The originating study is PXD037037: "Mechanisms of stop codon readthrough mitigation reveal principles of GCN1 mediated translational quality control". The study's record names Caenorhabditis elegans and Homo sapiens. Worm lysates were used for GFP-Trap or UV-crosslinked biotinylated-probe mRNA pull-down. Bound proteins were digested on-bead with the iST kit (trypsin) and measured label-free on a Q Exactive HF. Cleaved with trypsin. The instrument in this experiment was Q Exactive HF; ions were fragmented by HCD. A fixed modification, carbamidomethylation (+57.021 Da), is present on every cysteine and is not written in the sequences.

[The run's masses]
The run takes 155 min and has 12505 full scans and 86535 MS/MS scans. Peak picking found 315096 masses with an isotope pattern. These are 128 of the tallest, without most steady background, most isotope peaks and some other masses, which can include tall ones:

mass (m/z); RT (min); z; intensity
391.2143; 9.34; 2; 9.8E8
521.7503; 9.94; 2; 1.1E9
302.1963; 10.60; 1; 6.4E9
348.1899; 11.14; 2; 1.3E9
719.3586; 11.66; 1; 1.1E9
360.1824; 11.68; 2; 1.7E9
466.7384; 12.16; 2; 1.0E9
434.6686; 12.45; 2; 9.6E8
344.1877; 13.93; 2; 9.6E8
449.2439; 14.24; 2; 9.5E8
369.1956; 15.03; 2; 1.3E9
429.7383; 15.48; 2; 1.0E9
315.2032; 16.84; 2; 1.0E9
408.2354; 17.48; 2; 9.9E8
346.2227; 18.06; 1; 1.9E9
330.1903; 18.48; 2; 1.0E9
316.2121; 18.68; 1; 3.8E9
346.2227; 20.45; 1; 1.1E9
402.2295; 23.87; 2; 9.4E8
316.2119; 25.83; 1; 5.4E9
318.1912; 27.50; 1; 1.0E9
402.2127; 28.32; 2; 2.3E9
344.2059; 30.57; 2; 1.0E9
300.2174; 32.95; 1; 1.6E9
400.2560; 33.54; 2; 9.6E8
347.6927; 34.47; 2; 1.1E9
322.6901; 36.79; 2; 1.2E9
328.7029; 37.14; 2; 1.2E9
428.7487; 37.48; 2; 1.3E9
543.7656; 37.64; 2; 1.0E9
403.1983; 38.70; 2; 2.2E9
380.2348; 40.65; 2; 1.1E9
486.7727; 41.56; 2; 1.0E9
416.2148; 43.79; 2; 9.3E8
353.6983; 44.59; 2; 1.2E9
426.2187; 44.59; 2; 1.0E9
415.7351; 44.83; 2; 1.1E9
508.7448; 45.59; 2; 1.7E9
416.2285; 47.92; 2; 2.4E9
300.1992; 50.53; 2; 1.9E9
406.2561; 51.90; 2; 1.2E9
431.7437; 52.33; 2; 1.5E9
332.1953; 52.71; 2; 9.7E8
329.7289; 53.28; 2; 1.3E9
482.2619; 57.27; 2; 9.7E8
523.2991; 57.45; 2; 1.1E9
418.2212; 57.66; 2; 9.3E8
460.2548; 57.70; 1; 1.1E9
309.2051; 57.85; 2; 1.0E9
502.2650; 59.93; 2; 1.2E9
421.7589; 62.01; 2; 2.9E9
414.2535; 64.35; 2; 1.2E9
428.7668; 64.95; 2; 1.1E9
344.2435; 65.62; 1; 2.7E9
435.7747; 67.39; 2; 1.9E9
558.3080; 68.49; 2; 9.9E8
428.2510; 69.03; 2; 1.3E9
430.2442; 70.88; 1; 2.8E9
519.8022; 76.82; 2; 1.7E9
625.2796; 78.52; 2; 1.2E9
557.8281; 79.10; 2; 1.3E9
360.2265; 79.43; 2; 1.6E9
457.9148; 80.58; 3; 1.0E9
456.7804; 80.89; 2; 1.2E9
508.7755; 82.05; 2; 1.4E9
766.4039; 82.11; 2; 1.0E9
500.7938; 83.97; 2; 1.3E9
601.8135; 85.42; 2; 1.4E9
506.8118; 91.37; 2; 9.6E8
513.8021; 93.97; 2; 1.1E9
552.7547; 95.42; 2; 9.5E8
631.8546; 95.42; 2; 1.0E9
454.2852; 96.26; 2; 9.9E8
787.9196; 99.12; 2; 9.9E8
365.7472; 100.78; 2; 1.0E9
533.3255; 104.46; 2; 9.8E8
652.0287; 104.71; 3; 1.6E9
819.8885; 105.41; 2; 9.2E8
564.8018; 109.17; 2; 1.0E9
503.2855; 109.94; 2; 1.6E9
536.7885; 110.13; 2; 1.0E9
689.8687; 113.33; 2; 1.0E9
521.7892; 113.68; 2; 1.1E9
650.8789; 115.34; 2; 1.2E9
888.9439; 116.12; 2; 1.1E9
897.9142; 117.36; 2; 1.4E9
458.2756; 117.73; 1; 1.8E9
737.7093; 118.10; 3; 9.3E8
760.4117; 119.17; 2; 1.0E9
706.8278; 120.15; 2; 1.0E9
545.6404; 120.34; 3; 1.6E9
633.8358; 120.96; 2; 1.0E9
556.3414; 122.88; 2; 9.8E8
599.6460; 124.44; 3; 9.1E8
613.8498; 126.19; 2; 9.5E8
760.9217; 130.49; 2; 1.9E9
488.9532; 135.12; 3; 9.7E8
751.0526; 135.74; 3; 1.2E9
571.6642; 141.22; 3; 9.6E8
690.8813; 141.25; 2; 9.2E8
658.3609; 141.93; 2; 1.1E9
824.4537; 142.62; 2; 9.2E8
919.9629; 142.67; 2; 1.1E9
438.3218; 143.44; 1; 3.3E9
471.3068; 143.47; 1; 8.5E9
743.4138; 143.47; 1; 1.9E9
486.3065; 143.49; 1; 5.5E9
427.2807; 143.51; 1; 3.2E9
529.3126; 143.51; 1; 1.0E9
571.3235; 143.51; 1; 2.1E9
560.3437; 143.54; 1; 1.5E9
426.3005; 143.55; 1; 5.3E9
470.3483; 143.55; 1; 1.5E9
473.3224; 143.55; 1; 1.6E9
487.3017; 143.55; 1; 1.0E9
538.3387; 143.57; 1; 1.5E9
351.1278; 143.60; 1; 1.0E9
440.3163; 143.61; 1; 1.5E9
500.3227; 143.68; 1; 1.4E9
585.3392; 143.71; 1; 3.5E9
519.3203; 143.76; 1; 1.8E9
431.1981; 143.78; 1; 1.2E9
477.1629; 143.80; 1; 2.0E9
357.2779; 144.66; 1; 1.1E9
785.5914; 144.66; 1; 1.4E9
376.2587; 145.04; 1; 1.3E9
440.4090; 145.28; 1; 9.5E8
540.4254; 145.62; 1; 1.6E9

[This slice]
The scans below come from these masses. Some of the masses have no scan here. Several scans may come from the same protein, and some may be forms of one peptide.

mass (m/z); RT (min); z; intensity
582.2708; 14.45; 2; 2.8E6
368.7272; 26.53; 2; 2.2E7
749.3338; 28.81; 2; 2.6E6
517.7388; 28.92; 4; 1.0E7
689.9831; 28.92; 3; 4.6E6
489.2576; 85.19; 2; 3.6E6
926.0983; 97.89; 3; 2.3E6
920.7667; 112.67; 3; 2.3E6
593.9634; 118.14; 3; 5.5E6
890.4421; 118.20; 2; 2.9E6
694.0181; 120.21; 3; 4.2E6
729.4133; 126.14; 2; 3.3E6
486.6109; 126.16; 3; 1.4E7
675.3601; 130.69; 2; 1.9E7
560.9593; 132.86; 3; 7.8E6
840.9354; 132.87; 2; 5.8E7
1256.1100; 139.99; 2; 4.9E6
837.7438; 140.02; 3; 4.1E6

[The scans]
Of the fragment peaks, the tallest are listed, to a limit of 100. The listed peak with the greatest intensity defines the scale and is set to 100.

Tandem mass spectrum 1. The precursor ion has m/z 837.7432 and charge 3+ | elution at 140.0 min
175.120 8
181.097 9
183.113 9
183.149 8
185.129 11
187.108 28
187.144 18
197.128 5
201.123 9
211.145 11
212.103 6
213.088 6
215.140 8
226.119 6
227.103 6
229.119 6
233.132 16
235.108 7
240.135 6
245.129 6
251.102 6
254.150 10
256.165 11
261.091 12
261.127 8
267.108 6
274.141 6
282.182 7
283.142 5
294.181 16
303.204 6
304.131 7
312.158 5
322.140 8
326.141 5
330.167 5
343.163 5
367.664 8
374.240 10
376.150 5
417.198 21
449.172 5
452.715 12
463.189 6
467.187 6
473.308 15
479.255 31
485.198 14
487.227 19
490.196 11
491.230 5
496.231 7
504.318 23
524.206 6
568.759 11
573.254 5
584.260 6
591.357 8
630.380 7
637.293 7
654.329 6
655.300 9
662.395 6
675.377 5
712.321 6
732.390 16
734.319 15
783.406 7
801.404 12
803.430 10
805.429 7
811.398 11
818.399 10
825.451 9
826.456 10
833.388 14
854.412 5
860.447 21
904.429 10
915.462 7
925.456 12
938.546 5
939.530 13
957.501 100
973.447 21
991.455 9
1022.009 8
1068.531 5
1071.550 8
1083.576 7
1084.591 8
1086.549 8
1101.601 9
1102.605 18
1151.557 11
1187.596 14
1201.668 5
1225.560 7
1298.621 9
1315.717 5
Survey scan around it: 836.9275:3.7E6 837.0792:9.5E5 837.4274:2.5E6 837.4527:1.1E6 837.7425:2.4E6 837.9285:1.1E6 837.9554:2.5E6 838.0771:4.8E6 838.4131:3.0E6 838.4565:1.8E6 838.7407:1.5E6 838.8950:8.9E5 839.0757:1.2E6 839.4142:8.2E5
Marked peaks: y_3 +GVK = 303.204, y_4 +A = 374.240, y_5 +V = 473.308, y_8 +GSD = 732.390, y_9 +A = 803.430, y_10 +G = 860.447, y_11 +P = 957.501, y_11^2 = 479.255, y_12 +E = 1086.549, y_13 +T = 1187.596, y_22^2 = 1068.531, b_2 +M[Oxidation]I = 261.127, b_3 +D = 376.150, b_4 +N = 490.196, b_6 +PF = 734.319, b_7 +V = 833.388, b_8 +A = 904.429, b_9 +S = 991.455, b_11 +YA = 1225.560, b_2-64 = 197.128, b_3-64 = 312.158, b_9-18 = 973.447, a_2 = 233.132, int PGA = 226.119, int PGAG = 283.142, int ASY-18 = 304.131, int ASY = 322.140, int VTE = 330.167, int IDN = 343.163, int PGAGSD = 485.198
Shortlist:
#1 M[Oxidation]IDNPFVASYAVTEPGAGSDVAGVK (confident, 99%)

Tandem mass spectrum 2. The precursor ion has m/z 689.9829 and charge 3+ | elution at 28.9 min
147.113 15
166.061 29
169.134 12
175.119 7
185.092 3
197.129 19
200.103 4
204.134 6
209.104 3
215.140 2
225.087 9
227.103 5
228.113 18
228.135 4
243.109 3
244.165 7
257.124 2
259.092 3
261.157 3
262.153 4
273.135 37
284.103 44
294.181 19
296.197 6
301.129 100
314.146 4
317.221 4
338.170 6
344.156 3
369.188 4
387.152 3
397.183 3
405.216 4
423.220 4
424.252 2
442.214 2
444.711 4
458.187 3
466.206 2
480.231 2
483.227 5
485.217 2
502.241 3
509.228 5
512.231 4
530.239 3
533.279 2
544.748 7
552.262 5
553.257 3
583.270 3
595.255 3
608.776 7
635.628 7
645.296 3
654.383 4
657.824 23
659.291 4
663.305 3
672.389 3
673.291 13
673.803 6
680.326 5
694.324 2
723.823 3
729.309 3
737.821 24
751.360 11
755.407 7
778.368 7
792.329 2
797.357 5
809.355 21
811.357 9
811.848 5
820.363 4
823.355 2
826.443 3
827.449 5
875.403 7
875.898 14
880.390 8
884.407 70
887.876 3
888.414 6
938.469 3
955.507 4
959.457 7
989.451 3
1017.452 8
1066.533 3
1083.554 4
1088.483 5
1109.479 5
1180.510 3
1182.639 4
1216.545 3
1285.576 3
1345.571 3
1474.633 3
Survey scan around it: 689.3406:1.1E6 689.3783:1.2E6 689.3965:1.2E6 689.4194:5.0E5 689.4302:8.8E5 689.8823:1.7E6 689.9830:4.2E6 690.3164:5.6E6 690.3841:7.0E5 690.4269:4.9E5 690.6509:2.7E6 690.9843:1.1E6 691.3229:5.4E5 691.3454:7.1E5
Marked peaks: y_1 +K = 147.113, y_2 +F = 294.181, y_3 +E = 423.220, y_4 +E = 552.262, y_5 +Q = 680.326, y_6 +A = 751.360, y_7 +H = 888.414, y_7^2 = 444.711, y_8 +A = 959.457, y_8^2 = 480.231, y_11 +PND = 1285.576, y_13^2 +RN = 778.368, y_15^2 +PD = 884.407, y_16^3 +H = 635.628, b_2 +YH = 301.129, b_7 = 880.390, b_9 +ND = 1109.479, b_10 +A = 1180.510, b_11^2 +H = 659.291, b_14^2 +AQE = 823.355, b_15^2 +E = 887.876, y_3-18 = 405.216, y_5-17 = 663.305, y_15-18^2 = 875.403, y_15-17^2 = 875.898, a_2 = 273.135, int AQ = 200.103, int AH = 209.104, int EE = 259.092, int PDR = 369.188, int QEE = 387.152, int AQEE = 458.187, int HAQE = 466.206, int PDRN = 483.227, int PDRNPN = 694.324
Shortlist:
#1 YHPDRNPNDAHAQEEFK (confident, 99%)

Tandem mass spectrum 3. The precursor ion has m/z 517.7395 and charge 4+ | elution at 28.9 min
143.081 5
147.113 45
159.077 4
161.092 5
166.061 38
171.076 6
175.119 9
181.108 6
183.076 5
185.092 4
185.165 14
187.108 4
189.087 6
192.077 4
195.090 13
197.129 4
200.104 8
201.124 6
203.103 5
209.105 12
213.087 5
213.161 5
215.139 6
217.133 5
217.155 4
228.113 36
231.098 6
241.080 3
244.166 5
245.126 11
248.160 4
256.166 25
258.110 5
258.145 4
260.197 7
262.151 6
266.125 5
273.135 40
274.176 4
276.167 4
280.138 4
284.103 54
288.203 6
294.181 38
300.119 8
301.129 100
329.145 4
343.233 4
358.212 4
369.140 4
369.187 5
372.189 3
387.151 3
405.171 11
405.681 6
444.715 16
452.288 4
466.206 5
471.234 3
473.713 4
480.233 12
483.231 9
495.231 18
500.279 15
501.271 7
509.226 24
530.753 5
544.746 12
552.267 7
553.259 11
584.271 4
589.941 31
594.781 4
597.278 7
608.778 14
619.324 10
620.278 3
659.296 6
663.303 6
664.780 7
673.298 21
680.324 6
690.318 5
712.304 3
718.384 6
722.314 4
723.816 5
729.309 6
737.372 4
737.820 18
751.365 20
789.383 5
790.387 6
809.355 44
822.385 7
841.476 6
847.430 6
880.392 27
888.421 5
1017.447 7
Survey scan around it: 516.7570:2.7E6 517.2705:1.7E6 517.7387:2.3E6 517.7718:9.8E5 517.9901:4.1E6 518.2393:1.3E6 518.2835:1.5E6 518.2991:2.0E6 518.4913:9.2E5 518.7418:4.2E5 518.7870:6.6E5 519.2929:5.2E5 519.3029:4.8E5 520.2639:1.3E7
Same neutral mass as scan 2, in a different charge state and at about the same time. The peaks in common include scan 2's y_1, y_2, y_4, y_5, y_6, y_7, y_7^2 and y_8^2.
Marked peaks: y_1 +K = 147.113, y_2 +F = 294.181, y_4 +EE = 552.267, y_5 +Q = 680.324, y_6 +A = 751.365, y_7 +H = 888.421, y_7^2 = 444.715, y_8^2 +A = 480.233, y_15^3 = 589.941, b_2 +YH = 301.129, b_11^2 = 659.296, y_5-17 = 663.303, a_2 = 273.135, int AQE = 329.145, int QEE-18 = 369.140, int PDR = 369.187, int QEE = 387.151, int HAQE = 466.206, int PDRN = 483.231
Shortlist:
#1 YHPDRNPNDAHAQEEFK (confident, 99%)

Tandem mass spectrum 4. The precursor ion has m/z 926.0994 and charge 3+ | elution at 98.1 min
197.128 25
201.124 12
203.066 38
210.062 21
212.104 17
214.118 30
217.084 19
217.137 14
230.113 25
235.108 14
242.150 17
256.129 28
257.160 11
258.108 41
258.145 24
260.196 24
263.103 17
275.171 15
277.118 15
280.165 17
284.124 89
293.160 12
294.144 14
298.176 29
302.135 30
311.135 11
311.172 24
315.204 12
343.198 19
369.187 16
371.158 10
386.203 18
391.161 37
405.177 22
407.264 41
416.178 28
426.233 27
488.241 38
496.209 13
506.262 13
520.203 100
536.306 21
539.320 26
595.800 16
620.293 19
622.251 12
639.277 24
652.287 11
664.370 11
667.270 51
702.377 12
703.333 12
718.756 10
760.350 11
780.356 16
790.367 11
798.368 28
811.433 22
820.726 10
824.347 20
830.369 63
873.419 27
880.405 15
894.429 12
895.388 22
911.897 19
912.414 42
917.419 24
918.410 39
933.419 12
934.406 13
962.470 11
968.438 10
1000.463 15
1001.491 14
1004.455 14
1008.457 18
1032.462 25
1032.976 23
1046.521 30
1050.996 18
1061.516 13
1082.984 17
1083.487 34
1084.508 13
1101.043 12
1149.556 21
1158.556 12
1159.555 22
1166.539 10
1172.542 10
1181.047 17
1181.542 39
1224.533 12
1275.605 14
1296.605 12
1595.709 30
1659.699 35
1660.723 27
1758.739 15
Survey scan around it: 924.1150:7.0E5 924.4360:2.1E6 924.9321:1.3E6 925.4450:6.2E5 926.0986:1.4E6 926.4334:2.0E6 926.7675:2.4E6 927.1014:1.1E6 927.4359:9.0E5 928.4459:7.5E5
Marked peaks: y_2 +QK = 275.171, y_5 +SEE = 620.293, y_7 +GM[Oxidation] = 824.347, y_8 +A = 895.388, y_9 +L = 1008.457, y_11 +SA = 1166.539, y_16 = 1659.699, y_16^2 = 830.369, y_17^2 +Y = 911.897, y_18^2 +I = 968.438, y_20^2 +GA = 1032.462, y_21^2 +T = 1082.984, y_23^2 +PV = 1181.047, b_2 +DS = 203.066, b_3 +V = 302.135, b_4 +N = 416.178, y_2-18 = 257.160, y_2-17 = 258.145, y_3-18 = 386.203, y_7-64 = 760.350, y_12-64 = 1159.555, y_16-64^2 = 798.368, y_21-64^2 = 1050.996, y_23-17^2 = 1172.542, b_3-18 = 284.124, b_5-17 = 496.209, int TGA-18 = 212.104, int TGA = 230.113, int GAI = 242.150, int PVT-18 = 280.165, int PVT = 298.176, int VNP = 311.172, int TGAI = 343.198, int PVTGA = 426.233, int PVTGAI = 539.320, y_21^2 13C = 1083.487, y_23^2 13C = 1181.542
Shortlist:
#1 DSVNPVTGAIYPSDHGSALAGM[Oxidation]SEEQK (confident, 99%)

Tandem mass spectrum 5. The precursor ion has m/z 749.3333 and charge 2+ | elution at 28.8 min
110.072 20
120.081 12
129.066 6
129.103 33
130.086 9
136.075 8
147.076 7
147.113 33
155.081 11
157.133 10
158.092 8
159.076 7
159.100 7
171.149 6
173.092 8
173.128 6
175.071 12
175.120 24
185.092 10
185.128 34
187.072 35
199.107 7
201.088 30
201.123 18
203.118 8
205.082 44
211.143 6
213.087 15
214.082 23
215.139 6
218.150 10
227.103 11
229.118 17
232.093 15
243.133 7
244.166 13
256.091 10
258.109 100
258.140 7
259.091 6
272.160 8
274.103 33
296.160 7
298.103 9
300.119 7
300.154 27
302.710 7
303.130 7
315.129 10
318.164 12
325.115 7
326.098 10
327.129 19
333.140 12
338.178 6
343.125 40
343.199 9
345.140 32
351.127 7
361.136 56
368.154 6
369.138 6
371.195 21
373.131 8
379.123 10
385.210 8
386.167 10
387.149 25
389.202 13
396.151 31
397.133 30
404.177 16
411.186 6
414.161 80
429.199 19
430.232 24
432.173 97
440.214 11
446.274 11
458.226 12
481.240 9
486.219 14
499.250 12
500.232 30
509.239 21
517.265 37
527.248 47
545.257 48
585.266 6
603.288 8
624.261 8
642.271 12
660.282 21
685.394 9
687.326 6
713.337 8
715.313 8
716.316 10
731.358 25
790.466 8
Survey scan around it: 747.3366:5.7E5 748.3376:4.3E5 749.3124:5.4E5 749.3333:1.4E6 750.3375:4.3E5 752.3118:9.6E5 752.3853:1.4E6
Marked peaks: no assignments
Shortlist: not identified

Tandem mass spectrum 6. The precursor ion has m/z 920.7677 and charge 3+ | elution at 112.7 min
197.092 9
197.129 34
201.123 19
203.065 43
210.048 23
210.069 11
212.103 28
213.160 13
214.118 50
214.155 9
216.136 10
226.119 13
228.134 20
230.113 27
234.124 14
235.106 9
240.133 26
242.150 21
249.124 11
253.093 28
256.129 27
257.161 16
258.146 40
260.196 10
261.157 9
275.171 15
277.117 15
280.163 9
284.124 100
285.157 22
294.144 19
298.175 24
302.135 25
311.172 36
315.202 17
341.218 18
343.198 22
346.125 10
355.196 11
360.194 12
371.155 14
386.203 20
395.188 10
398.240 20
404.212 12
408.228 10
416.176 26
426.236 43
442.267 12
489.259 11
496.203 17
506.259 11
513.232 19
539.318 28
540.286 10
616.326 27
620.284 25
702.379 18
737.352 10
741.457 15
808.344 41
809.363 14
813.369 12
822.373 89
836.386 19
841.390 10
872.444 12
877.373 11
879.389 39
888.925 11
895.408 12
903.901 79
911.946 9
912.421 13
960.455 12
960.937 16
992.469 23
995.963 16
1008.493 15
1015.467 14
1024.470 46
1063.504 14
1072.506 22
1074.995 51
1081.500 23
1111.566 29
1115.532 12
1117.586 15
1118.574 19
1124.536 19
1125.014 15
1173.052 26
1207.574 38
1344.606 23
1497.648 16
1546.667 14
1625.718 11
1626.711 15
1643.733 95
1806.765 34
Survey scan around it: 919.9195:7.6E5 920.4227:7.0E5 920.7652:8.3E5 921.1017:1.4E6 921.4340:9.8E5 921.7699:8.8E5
Relative to scan 4, this peptide measures about 16.00 Da lighter. Recurring here: that scan's b_2, b_3, b_4, y_2 and y_5. Shifted by that mass, divided by the ion's charge: that scan's y_7 to 808.344, y_8 to 879.389, y_9 to 992.469, y_16 to 1643.733, y_16^2 to 822.373.
Marked peaks: y_2 +QK = 275.171, y_3 +E = 404.212, y_5 +SE = 620.284, y_7 +GM = 808.344, y_8 +A = 879.389, y_9 +L = 992.469, y_10 +A = 1063.504, y_12 +GS = 1207.574, y_13 +H = 1344.606, y_15 +SD = 1546.667, y_16 +P = 1643.733, y_16^2 = 822.373, y_17 +Y = 1806.765, y_17^2 = 903.901, y_18^2 +I = 960.455, y_19^2 +A = 995.963, y_20^2 +G = 1024.470, y_21^2 +T = 1074.995, y_22^2 +V = 1124.536, y_23^2 +P = 1173.052, b_2 +DS = 203.065, b_3 +V = 302.135, b_4 +N = 416.176, b_5 +P = 513.232, b_9 = 841.390, y_2-18 = 257.161, y_2-17 = 258.146, y_3-18 = 386.203, y_16-18 = 1625.718, y_16-17 = 1626.711, y_16-18^2 = 813.369, y_20-18^2 = 1015.467, y_22-18^2 = 1115.532, b_3-18 = 284.124, b_5-17 = 496.203, int PV = 197.129, int VT = 201.123, int NP = 212.103, int VN = 214.118, int TGA = 230.113, int GAI = 242.150, int DH = 253.093, int PVT-18 = 280.163, int PVT = 298.175, int VNP = 311.172, int TGAI = 343.198, int SEE = 346.125, int PVTG = 355.196, int PVTGA = 426.236, int PVTGAI = 539.318
Shortlist:
#1 DSVNPVTGAIYPSDHGSALAGMSEEQK (confident, 99%)

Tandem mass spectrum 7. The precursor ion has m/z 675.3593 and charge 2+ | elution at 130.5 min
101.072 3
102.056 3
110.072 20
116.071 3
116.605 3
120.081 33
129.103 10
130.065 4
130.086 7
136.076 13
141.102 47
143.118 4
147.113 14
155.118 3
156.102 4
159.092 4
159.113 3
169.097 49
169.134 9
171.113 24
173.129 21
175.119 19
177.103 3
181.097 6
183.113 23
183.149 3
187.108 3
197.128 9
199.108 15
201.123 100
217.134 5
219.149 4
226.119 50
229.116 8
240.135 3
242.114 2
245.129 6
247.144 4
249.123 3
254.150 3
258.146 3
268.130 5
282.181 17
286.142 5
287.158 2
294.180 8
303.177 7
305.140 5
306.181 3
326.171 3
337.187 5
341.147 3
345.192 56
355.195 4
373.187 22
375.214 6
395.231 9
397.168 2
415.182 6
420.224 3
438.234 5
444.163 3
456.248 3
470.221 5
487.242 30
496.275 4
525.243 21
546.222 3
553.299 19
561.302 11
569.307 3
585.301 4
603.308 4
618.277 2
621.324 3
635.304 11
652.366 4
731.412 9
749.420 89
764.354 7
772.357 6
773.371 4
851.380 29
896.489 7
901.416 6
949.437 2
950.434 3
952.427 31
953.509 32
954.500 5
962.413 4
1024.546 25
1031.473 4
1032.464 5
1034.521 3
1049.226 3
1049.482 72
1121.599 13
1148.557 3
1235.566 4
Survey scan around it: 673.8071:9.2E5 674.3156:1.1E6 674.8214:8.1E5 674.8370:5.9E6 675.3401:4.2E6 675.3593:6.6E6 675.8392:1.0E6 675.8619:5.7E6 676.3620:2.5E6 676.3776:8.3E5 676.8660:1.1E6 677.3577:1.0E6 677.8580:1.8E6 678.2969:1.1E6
Marked peaks: y_1 +K = 147.113, y_2 +F = 294.180, y_3 +T = 395.231, y_4 +T = 496.275, y_5 +G = 553.299, y_6 +V = 652.366, y_7 +P = 749.420, y_7^2 = 375.214, y_8 +F = 896.489, y_9 +G = 953.509, y_10 +A = 1024.546, y_11 +P = 1121.599, y_11^2 = 561.302, b_2 +DI = 229.116, b_3 +P = 326.171, y_1-18 = 129.103, y_1-17 = 130.086, y_7-18 = 731.412, a_2 = 201.123, int PAG = 226.119, int VGT-18 = 240.135, int PVG = 254.150, int VGT = 258.146, int IPA = 282.181, int PVGT = 355.195, int PAGF = 373.187, int PVGTT = 456.248, int PAGFPV = 569.307, imm. F = 120.081
Shortlist:
#1 DIPAGFPVGTTFK (confident, 99%)

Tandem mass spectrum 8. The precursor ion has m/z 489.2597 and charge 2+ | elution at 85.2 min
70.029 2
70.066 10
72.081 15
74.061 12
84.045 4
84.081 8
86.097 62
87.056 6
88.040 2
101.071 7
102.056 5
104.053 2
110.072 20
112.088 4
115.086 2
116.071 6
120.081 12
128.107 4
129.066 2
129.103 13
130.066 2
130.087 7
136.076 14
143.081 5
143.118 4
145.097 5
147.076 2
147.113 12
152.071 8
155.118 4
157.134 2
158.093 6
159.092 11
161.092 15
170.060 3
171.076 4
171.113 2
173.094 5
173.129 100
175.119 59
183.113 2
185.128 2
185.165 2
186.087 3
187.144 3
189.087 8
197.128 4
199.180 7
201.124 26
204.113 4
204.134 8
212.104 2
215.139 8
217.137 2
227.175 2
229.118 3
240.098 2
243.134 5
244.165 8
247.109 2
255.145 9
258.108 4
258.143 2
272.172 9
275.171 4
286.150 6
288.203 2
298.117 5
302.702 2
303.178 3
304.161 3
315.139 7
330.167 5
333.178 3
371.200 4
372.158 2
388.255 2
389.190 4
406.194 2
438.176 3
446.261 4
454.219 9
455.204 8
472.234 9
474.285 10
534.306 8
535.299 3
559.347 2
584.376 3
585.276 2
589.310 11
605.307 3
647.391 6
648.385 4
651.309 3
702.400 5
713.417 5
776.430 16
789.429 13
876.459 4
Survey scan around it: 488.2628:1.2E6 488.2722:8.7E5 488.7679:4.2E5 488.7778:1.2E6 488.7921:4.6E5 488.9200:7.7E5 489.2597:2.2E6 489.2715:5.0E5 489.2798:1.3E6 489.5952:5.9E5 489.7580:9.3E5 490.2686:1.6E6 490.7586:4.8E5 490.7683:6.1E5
Marked peaks: y_1 +R = 175.119, y_2 +I = 288.203, y_3 +W = 474.285, y_4 +D = 589.310, y_5 +I = 702.400, y_6 +S = 789.429, y_7 +S = 876.459, b_2 +TS = 189.087, y_1-17 = 158.093, y_4-18^2 = 286.150, b_2-18 = 171.076, b_3-18 = 258.108, a_1 = 74.061, a_2 = 161.092, imm. L/I = 86.097, imm. D = 88.040, imm. R-17 = 112.088, imm. W = 159.092
Shortlist:
#1 TSSIDWIR (confident, 99%)

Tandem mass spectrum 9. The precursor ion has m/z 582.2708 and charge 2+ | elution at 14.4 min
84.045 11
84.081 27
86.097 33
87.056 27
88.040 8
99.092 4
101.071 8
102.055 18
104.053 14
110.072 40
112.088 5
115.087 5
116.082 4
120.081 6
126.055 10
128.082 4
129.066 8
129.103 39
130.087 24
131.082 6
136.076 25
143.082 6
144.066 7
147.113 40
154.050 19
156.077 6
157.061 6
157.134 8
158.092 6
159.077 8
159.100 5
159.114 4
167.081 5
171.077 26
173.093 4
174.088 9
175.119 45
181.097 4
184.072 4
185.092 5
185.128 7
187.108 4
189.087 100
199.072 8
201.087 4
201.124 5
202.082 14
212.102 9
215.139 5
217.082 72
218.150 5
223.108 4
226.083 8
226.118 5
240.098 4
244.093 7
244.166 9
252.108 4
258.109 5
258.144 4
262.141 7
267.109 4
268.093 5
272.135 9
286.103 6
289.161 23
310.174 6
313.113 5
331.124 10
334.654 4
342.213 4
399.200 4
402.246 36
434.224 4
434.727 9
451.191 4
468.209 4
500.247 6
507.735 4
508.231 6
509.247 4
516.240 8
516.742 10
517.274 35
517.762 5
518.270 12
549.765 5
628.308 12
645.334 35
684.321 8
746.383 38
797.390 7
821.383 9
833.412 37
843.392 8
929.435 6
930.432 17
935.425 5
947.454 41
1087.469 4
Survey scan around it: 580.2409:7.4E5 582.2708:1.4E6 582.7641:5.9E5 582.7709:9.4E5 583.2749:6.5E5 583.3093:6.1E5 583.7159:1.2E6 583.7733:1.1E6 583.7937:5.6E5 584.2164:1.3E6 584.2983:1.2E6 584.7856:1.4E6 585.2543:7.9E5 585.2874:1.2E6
Marked peaks: y_1 +R = 175.119, y_2 +N = 289.161, y_3 +I = 402.246, y_4 +D = 517.274, y_5 +Q = 645.334, y_6 +T = 746.383, y_7 +S = 833.412, y_8 +N = 947.454, b_2 +SE = 217.082, b_3 +N = 331.124, y_1-17 = 158.092, y_2-17 = 272.135, y_4-17 = 500.247, y_5-17 = 628.308, y_8-18 = 929.435, y_8-17 = 930.432, b_2-18 = 199.072, b_3-18 = 313.113, a_2 = 189.087, int NS-28 = 174.088, int NS-18 = 184.072, int NS = 202.082, int EN-18 = 226.083, int EN = 244.093, imm. E-18 = 84.045, imm. L/I = 86.097, imm. N = 87.056, imm. D = 88.040, imm. Q = 101.071, imm. E = 102.055, imm. R-17 = 112.088
Shortlist:
#1 SENSTQDINR (confident, 99%)

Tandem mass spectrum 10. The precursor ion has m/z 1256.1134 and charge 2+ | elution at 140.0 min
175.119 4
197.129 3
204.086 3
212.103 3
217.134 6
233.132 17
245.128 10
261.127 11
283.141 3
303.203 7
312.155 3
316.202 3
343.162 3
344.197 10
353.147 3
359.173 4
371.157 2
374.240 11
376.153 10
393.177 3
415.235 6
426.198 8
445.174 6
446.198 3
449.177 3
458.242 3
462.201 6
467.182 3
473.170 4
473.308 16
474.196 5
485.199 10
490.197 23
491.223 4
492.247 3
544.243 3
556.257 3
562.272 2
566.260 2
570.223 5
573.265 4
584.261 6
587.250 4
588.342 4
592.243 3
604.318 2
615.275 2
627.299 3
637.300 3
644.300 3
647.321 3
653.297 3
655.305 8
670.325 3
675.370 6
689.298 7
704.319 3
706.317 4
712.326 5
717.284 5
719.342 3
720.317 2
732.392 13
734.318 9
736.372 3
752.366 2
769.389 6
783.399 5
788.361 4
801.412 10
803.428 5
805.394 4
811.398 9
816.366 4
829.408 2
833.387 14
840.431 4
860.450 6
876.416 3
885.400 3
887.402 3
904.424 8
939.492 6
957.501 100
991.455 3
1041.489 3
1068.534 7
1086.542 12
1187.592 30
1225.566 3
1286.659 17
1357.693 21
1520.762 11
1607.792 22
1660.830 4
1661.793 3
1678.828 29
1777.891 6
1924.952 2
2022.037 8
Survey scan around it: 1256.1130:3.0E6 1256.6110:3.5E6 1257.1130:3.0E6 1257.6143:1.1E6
Same neutral mass as scan 1, at another charge and at about the same time. Shared peaks include scan 1's y_5, y_8, y_9, y_10, y_11, y_12, y_13 and y_22^2.
Marked peaks: y_3 +GVK = 303.203, y_4 +A = 374.240, y_5 +V = 473.308, y_7 +SD = 675.370, y_8 +G = 732.392, y_9 +A = 803.428, y_10 +G = 860.450, y_11 +P = 957.501, y_12 +E = 1086.542, y_13 +T = 1187.592, y_14 +V = 1286.659, y_15 +A = 1357.693, y_16 +Y = 1520.762, y_17 +S = 1607.792, y_18 +A = 1678.828, y_19 +V = 1777.891, y_20 +F = 1924.952, y_22^2 +NP = 1068.534, b_2 +M[Oxidation]I = 261.127, b_3 +D = 376.153, b_4 +N = 490.197, b_5 +P = 587.250, b_6 +F = 734.318, b_7 +V = 833.387, b_8 +A = 904.424, b_9 +S = 991.455, b_11 +YA = 1225.566, y_11-18 = 939.492, y_16-17^2 = 752.366, y_18-18 = 1660.830, y_18-17 = 1661.793, b_2-64 = 197.129, b_3-64 = 312.155, b_4-64 = 426.198, b_4-17 = 473.170, b_5-17 = 570.223, b_7-64 = 769.389, b_7-17 = 816.366, b_8-64 = 840.431, b_8-17 = 887.402, a_2 = 233.132, a_4 = 462.201, a_7 = 805.394, int NP = 212.103, int PF-28 = 217.134, int PF = 245.128, int PGAG = 283.141, int IDN = 343.162, int PFV = 344.197, int NPF = 359.173, int ASYA = 393.177, int PFVA = 415.235, int NPFV = 458.242, int DNPF = 474.196, int PGAGSD = 485.199
Shortlist:
#1 M[Oxidation]IDNPFVASYAVTEPGAGSDVAGVK (confident, 99%)

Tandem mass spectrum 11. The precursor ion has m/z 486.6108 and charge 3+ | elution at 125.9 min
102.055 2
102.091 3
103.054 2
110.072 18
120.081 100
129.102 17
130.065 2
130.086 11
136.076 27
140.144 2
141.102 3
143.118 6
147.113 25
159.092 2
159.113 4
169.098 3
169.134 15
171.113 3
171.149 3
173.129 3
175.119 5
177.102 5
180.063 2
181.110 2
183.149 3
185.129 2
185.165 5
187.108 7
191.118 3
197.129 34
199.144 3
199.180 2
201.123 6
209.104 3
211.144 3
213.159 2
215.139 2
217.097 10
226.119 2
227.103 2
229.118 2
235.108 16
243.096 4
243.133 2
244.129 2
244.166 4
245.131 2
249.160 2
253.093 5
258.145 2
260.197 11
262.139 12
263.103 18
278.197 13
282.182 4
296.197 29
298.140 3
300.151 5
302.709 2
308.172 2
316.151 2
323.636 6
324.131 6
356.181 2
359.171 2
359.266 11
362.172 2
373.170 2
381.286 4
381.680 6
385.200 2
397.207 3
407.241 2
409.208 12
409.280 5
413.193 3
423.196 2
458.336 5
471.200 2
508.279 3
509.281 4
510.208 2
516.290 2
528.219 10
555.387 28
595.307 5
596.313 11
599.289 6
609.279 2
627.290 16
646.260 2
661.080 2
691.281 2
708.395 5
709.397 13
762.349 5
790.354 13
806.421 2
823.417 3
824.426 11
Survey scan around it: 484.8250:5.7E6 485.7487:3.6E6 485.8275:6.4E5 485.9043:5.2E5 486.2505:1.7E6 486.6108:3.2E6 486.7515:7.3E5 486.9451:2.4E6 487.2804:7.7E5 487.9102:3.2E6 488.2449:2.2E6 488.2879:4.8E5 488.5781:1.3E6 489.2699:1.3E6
Marked peaks: y_1 +K = 147.113, y_2 +I = 260.197, y_3 +V = 359.266, y_4 +V = 458.336, y_5 +P = 555.387, y_5^2 = 278.197, b_4 = 413.193, b_5 +D = 528.219, b_6 +V = 627.290, b_7 +Y = 790.354, y_1-18 = 129.102, y_1-17 = 130.086, b_5-18 = 510.208, b_6-18 = 609.279, a_2 = 177.102, a_4 = 385.200, int PV-28 = 169.134, int VV-28 = 171.149, int AH-28 = 181.110, int IP-28 = 183.149, int VI-28 = 185.165, int PV = 197.129, int VV = 199.144, int AH = 209.104, int IP = 211.144, int VI = 213.159, int HD = 253.093, int PVV = 296.197, int AHD = 324.131, int IPVV = 409.280, int AHDV = 423.196, int FAHD = 471.200, imm. H = 110.072, imm. F = 120.081, imm. Y = 136.076
Shortlist:
#1 GFAHDVYIPVVIK (confident, 99%)
Probably co-isolated: FDLSVFDK (2+, m/z 485.75): y_2 = 262.139, b_2 = 263.103, y_3 = 409.208, y_4 = 508.279, y_5 = 595.307, y_6 = 708.395, y_7 = 823.417

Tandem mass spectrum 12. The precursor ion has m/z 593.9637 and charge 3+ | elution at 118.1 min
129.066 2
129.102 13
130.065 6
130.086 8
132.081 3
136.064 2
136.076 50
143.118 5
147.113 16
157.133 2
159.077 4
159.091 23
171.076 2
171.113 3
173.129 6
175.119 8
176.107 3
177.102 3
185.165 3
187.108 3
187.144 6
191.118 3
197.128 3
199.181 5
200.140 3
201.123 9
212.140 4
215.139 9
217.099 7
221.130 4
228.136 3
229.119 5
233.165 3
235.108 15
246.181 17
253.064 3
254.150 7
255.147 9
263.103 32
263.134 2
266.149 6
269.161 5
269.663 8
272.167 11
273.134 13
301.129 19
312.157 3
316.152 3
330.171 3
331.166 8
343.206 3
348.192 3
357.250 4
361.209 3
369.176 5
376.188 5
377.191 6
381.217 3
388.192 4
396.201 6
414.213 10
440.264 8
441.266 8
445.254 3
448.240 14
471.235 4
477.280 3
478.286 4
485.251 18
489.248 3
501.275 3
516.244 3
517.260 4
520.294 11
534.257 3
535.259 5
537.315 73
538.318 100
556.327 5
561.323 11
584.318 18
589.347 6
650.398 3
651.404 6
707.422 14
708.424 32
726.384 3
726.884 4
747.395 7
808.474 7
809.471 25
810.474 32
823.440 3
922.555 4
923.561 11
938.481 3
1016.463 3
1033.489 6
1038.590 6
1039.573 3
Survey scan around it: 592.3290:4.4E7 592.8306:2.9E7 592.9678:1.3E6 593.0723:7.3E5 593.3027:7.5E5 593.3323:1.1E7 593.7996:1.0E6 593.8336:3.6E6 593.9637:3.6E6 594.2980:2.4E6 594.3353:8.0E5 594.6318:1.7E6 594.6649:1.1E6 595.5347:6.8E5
Marked peaks: y_1 +K = 147.113, y_2 +V = 246.181, y_3 +D = 361.209, y_4 +S = 448.240, y_5 +I = 561.323, b_2 +HY = 301.129, b_3 +I = 414.213, b_4 +A = 485.251, b_5 +V = 584.318, y_1-18 = 129.102, y_1-17 = 130.086, b_3-18 = 396.201, a_2 = 273.134, a_5 = 556.327, int ISD = 316.152, int YIA = 348.192, imm. Y = 136.076, imm. W = 159.091
Shortlist:
#1 HYIAVYGDNWISDVK (confident, 99%)

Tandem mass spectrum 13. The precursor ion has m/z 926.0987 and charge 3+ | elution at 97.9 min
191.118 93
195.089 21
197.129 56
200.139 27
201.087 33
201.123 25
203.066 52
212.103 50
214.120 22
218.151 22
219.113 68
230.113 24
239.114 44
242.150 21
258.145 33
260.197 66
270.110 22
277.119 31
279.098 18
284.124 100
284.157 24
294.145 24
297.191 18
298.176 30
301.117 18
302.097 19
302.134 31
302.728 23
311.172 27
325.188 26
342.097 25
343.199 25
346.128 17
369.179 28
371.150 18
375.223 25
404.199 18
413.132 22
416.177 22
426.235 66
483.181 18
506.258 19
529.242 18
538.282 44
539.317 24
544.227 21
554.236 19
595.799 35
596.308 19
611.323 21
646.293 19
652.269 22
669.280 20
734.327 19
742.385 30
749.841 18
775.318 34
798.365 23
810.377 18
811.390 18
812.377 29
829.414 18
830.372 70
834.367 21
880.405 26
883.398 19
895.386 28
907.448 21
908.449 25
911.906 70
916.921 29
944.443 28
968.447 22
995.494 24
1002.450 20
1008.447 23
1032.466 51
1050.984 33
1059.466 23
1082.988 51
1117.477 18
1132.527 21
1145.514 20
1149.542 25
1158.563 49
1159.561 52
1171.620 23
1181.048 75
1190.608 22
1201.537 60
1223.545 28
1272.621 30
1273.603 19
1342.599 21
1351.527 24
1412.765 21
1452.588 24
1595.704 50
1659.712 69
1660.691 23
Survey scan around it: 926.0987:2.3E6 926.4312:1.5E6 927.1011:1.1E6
Same precursor as scan 4 and at about the same time. Recurring here: scan 4's y_9, y_16, y_16^2, y_17^2, y_18^2, y_20^2, y_21^2 and y_23^2.
Marked peaks: y_8 = 895.386, y_9 +L = 1008.447, y_12 +GSA = 1223.545, y_16 = 1659.712, y_16^2 = 830.372, y_17^2 +Y = 911.906, y_18^2 +I = 968.447, y_20^2 +GA = 1032.466, y_21^2 +T = 1082.988, y_22^2 +V = 1132.527, y_23^2 +P = 1181.048, b_2 +DS = 203.066, b_3 +V = 302.134, b_4 +N = 416.177, y_2-17 = 258.145, y_12-64 = 1159.561, y_13-18 = 1342.599, y_16-64^2 = 798.365, b_3-18 = 284.124, int TGA-18 = 212.103, int TGA = 230.113, int GAI = 242.150, int PVT = 298.176, int VNP = 311.172, int TGAI = 343.199, int PVTGA = 426.235, int PVTGAI = 539.317
Shortlist:
#1 DSVNPVTGAIYPSDHGSALAGM[Oxidation]SEEQK (probable, 90%)

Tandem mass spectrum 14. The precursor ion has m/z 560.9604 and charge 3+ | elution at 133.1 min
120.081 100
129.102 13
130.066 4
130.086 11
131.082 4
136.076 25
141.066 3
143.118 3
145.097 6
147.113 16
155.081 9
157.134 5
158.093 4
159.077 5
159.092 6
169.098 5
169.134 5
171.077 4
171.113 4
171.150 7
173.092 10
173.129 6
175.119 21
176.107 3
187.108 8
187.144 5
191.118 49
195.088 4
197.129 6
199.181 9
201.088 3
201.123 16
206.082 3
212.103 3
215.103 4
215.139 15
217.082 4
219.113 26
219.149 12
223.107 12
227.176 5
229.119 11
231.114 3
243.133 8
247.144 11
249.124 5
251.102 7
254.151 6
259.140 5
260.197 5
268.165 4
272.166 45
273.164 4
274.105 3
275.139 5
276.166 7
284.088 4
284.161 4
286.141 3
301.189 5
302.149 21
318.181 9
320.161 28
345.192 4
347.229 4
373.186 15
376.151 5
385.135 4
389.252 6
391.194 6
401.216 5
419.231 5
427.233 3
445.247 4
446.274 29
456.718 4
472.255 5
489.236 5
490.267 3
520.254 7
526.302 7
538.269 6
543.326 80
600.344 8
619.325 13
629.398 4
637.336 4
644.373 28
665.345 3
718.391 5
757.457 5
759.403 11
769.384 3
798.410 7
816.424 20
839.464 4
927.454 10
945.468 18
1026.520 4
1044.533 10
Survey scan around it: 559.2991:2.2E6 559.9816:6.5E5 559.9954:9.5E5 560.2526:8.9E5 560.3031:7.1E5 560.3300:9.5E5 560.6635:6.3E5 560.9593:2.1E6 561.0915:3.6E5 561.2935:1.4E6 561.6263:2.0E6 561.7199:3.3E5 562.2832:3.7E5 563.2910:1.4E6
Marked peaks: y_1 +R = 175.119, y_2 +T = 276.166, y_3 +L = 389.252, y_4 +G = 446.274, y_5 +P = 543.326, y_5^2 = 272.166, y_6 +T = 644.373, y_7 +D = 759.403, y_8 +G = 816.424, y_9 +E = 945.468, y_10 +V = 1044.533, b_2 +AF = 219.113, b_3 +T = 320.161, b_4 +A = 391.194, b_5 +F = 538.269, b_6 +V = 637.336, y_1-17 = 158.093, y_2-17 = 259.140, y_5-17 = 526.302, y_8-18 = 798.410, y_9-18 = 927.454, y_10-18 = 1026.520, b_3-18 = 302.149, b_4-18 = 373.186, b_5-18 = 520.254, b_6-18 = 619.325, b_7-18 = 718.391, a_2 = 191.118, int GL-28 = 143.118, int TA-28 = 145.097, int PG = 155.081, int GL = 171.113, int TA = 173.092, int LT-28 = 187.144, int LT-18 = 197.129, int VE-28 = 201.123, int LT = 215.139, int DT = 217.082, int FV-28 = 219.149, int VE = 229.119, int FT-18 = 231.114, int FV = 247.144, int FT = 249.124, int PGL = 268.165, int GDT = 274.105, int VEG = 286.141, int AFV = 318.181, int TAFV = 419.231, imm. F = 120.081
Shortlist:
#1 AFTAFVVEGDTPGLTR (confident, 99%)

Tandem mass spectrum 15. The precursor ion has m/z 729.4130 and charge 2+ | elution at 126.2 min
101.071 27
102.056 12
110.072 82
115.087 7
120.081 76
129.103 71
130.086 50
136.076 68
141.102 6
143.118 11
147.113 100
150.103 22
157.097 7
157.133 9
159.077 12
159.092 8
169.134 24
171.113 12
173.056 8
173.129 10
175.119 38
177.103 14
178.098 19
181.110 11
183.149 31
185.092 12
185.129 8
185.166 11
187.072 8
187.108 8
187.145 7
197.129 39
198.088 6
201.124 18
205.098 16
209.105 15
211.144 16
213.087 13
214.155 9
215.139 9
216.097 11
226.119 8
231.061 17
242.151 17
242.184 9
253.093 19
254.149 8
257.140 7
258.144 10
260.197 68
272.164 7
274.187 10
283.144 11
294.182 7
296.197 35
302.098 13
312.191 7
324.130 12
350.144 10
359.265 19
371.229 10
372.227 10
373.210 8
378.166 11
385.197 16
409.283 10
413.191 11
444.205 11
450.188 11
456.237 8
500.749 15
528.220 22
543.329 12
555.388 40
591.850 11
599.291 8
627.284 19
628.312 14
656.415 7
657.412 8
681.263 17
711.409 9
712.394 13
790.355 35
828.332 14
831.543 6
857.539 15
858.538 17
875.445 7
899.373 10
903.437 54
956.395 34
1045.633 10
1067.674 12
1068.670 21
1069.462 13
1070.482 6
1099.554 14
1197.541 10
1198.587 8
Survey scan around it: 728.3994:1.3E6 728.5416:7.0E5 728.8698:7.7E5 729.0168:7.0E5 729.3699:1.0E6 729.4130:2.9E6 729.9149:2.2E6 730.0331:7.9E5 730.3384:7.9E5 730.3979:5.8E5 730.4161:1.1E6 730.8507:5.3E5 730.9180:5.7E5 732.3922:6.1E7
The same neutral mass as scan 11, at another charge and at about the same time. Shared peaks include that scan's b_4, b_5, b_6, b_7, y_1, y_2, y_3 and y_5.
Marked peaks: y_1 +K = 147.113, y_2 +I = 260.197, y_3 +V = 359.265, y_5 +PV = 555.388, y_7 +YI = 831.543, y_9 +DV = 1045.633, y_10^2 +H = 591.850, b_2 +GF = 205.098, b_4 +AH = 413.191, b_5 +D = 528.220, b_6 +V = 627.284, b_7 +Y = 790.355, b_8 +I = 903.437, b_9^2 +P = 500.749, b_10 +V = 1099.554, y_1-18 = 129.103, y_1-17 = 130.086, y_2-18 = 242.184, a_2 = 177.103, a_4 = 385.197, a_6 = 599.291, a_8 = 875.445, int PV-28 = 169.134, int AH-28 = 181.110, int IP-28 = 183.149, int PV = 197.129, int AH = 209.105, int IP = 211.144, int HD = 253.093, int PVV = 296.197, int AHD = 324.130, int DVY = 378.166, int IPVV = 409.283, imm. H = 110.072, imm. F = 120.081, imm. Y = 136.076
Shortlist:
#1 GFAHDVYIPVVIK (confident, 99%)

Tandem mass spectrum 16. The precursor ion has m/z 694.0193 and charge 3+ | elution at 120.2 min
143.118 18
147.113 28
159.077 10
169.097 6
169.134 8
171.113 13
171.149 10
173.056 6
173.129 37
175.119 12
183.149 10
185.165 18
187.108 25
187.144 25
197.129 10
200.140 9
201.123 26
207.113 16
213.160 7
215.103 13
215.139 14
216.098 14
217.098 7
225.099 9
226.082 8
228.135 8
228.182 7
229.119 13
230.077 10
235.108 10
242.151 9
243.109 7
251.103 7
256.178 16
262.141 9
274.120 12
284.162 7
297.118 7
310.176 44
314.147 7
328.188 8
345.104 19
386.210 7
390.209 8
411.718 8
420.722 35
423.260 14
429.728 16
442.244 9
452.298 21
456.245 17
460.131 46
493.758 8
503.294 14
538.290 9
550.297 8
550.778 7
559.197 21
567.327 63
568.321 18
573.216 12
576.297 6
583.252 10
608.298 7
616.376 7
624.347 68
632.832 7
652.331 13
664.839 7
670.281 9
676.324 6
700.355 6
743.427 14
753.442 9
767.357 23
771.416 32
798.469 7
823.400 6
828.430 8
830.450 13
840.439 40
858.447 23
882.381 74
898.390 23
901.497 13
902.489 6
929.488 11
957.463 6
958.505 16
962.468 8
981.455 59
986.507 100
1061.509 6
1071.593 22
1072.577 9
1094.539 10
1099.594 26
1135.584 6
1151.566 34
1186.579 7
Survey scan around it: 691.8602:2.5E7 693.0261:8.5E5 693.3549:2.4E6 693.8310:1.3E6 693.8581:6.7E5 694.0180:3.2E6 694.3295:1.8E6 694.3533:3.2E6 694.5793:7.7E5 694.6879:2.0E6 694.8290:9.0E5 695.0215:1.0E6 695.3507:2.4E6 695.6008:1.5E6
Marked peaks: y_1 +K = 147.113, y_2 +Y = 310.176, y_3 +I = 423.260, y_4 +D = 538.290, y_5 +N = 652.331, y_6 +D = 767.357, y_7 +D = 882.381, y_8 +V = 981.455, y_9 +L = 1094.539, y_10 +G = 1151.566, y_18^2 = 962.468, b_2 +RV = 256.178, b_4 +PV = 452.298, b_5 +D = 567.327, b_6 +G = 624.347, b_7 +F = 771.416, b_7^2 = 386.210, b_8 +S = 858.447, b_8^2 = 429.728, b_9 +A = 929.488, b_10 +G = 986.507, b_10^2 = 493.758, b_11 +L = 1099.594, b_11^2 = 550.297, b_8-18 = 840.439, b_8-18^2 = 420.722, b_9-18^2 = 456.245, a_2 = 228.182, a_8 = 830.450, a_9 = 901.497, a_10 = 958.505, a_11 = 1071.593, int GL-28 = 143.118, int SA = 159.077, int VP-28 = 169.134, int GL = 171.113, int DG = 173.056, int LV-28 = 185.165, int VD-28 = 187.108, int VP = 197.129, int DI-28 = 201.123, int FS-28 = 207.113, int LV = 213.160, int VD = 215.103, int SAG = 216.098, int FS-18 = 217.098, int DI = 229.119, int DN = 230.077, int FS = 235.108, int AGL = 242.151, int LVD = 328.188, int DDN = 345.104, int DDND = 460.131
Shortlist:
#1 RVPVDGFSAGLVDDNDIYK (confident, 99%)

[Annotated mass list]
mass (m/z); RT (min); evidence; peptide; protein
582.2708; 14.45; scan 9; SENSTQDINR; ric-8
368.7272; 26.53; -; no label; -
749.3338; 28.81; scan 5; no label; -
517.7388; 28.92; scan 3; YHPDRNPNDAHAQEEFK; dnj-16
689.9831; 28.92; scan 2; YHPDRNPNDAHAQEEFK; dnj-16
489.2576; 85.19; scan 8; TSSIDWIR; ric-8
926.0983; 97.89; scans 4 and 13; DSVNPVTGAIYPSDHGSALAGM[Oxidation]SEEQK; ric-8
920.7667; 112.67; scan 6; DSVNPVTGAIYPSDHGSALAGMSEEQK; ric-8
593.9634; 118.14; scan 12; HYIAVYGDNWISDVK; dnj-16
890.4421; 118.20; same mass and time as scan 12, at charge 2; HYIAVYGDNWISDVK; dnj-16
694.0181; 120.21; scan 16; RVPVDGFSAGLVDDNDIYK; ubc-7
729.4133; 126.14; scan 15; GFAHDVYIPVVIK; Malectin domain-containing protein (Q95QG1)
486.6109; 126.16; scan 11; GFAHDVYIPVVIK; Malectin domain-containing protein (Q95QG1)
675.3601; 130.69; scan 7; DIPAGFPVGTTFK; Galectin (Q9UA61)
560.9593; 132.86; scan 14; AFTAFVVEGDTPGLTR; acdh-7
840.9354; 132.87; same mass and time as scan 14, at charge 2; AFTAFVVEGDTPGLTR; acdh-7
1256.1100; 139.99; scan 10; M[Oxidation]IDNPFVASYAVTEPGAGSDVAGVK; acdh-7
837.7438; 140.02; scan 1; M[Oxidation]IDNPFVASYAVTEPGAGSDVAGVK; acdh-7

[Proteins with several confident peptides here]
- Scans 1, 10 and 14: 2 peptides of Medium-chain specific acyl-CoA dehydrogenase, mitochondrial (acdh-7, Q22781). These scans cover residues 136-160 and 205-220 of its 412 residues.
- Scans 2, 3 and 12: 2 peptides of J domain-containing protein (dnj-16, C1P627). These scans cover residues 61-77 and 280-294 of its 395 residues.
- Scans 4, 6, 8, 9 and 13: 3 peptides of Chaperone ric-8 (ric-8, Q9GSX9). These scans cover residues 155-162, 215-224 and 482-508 of its 566 residues.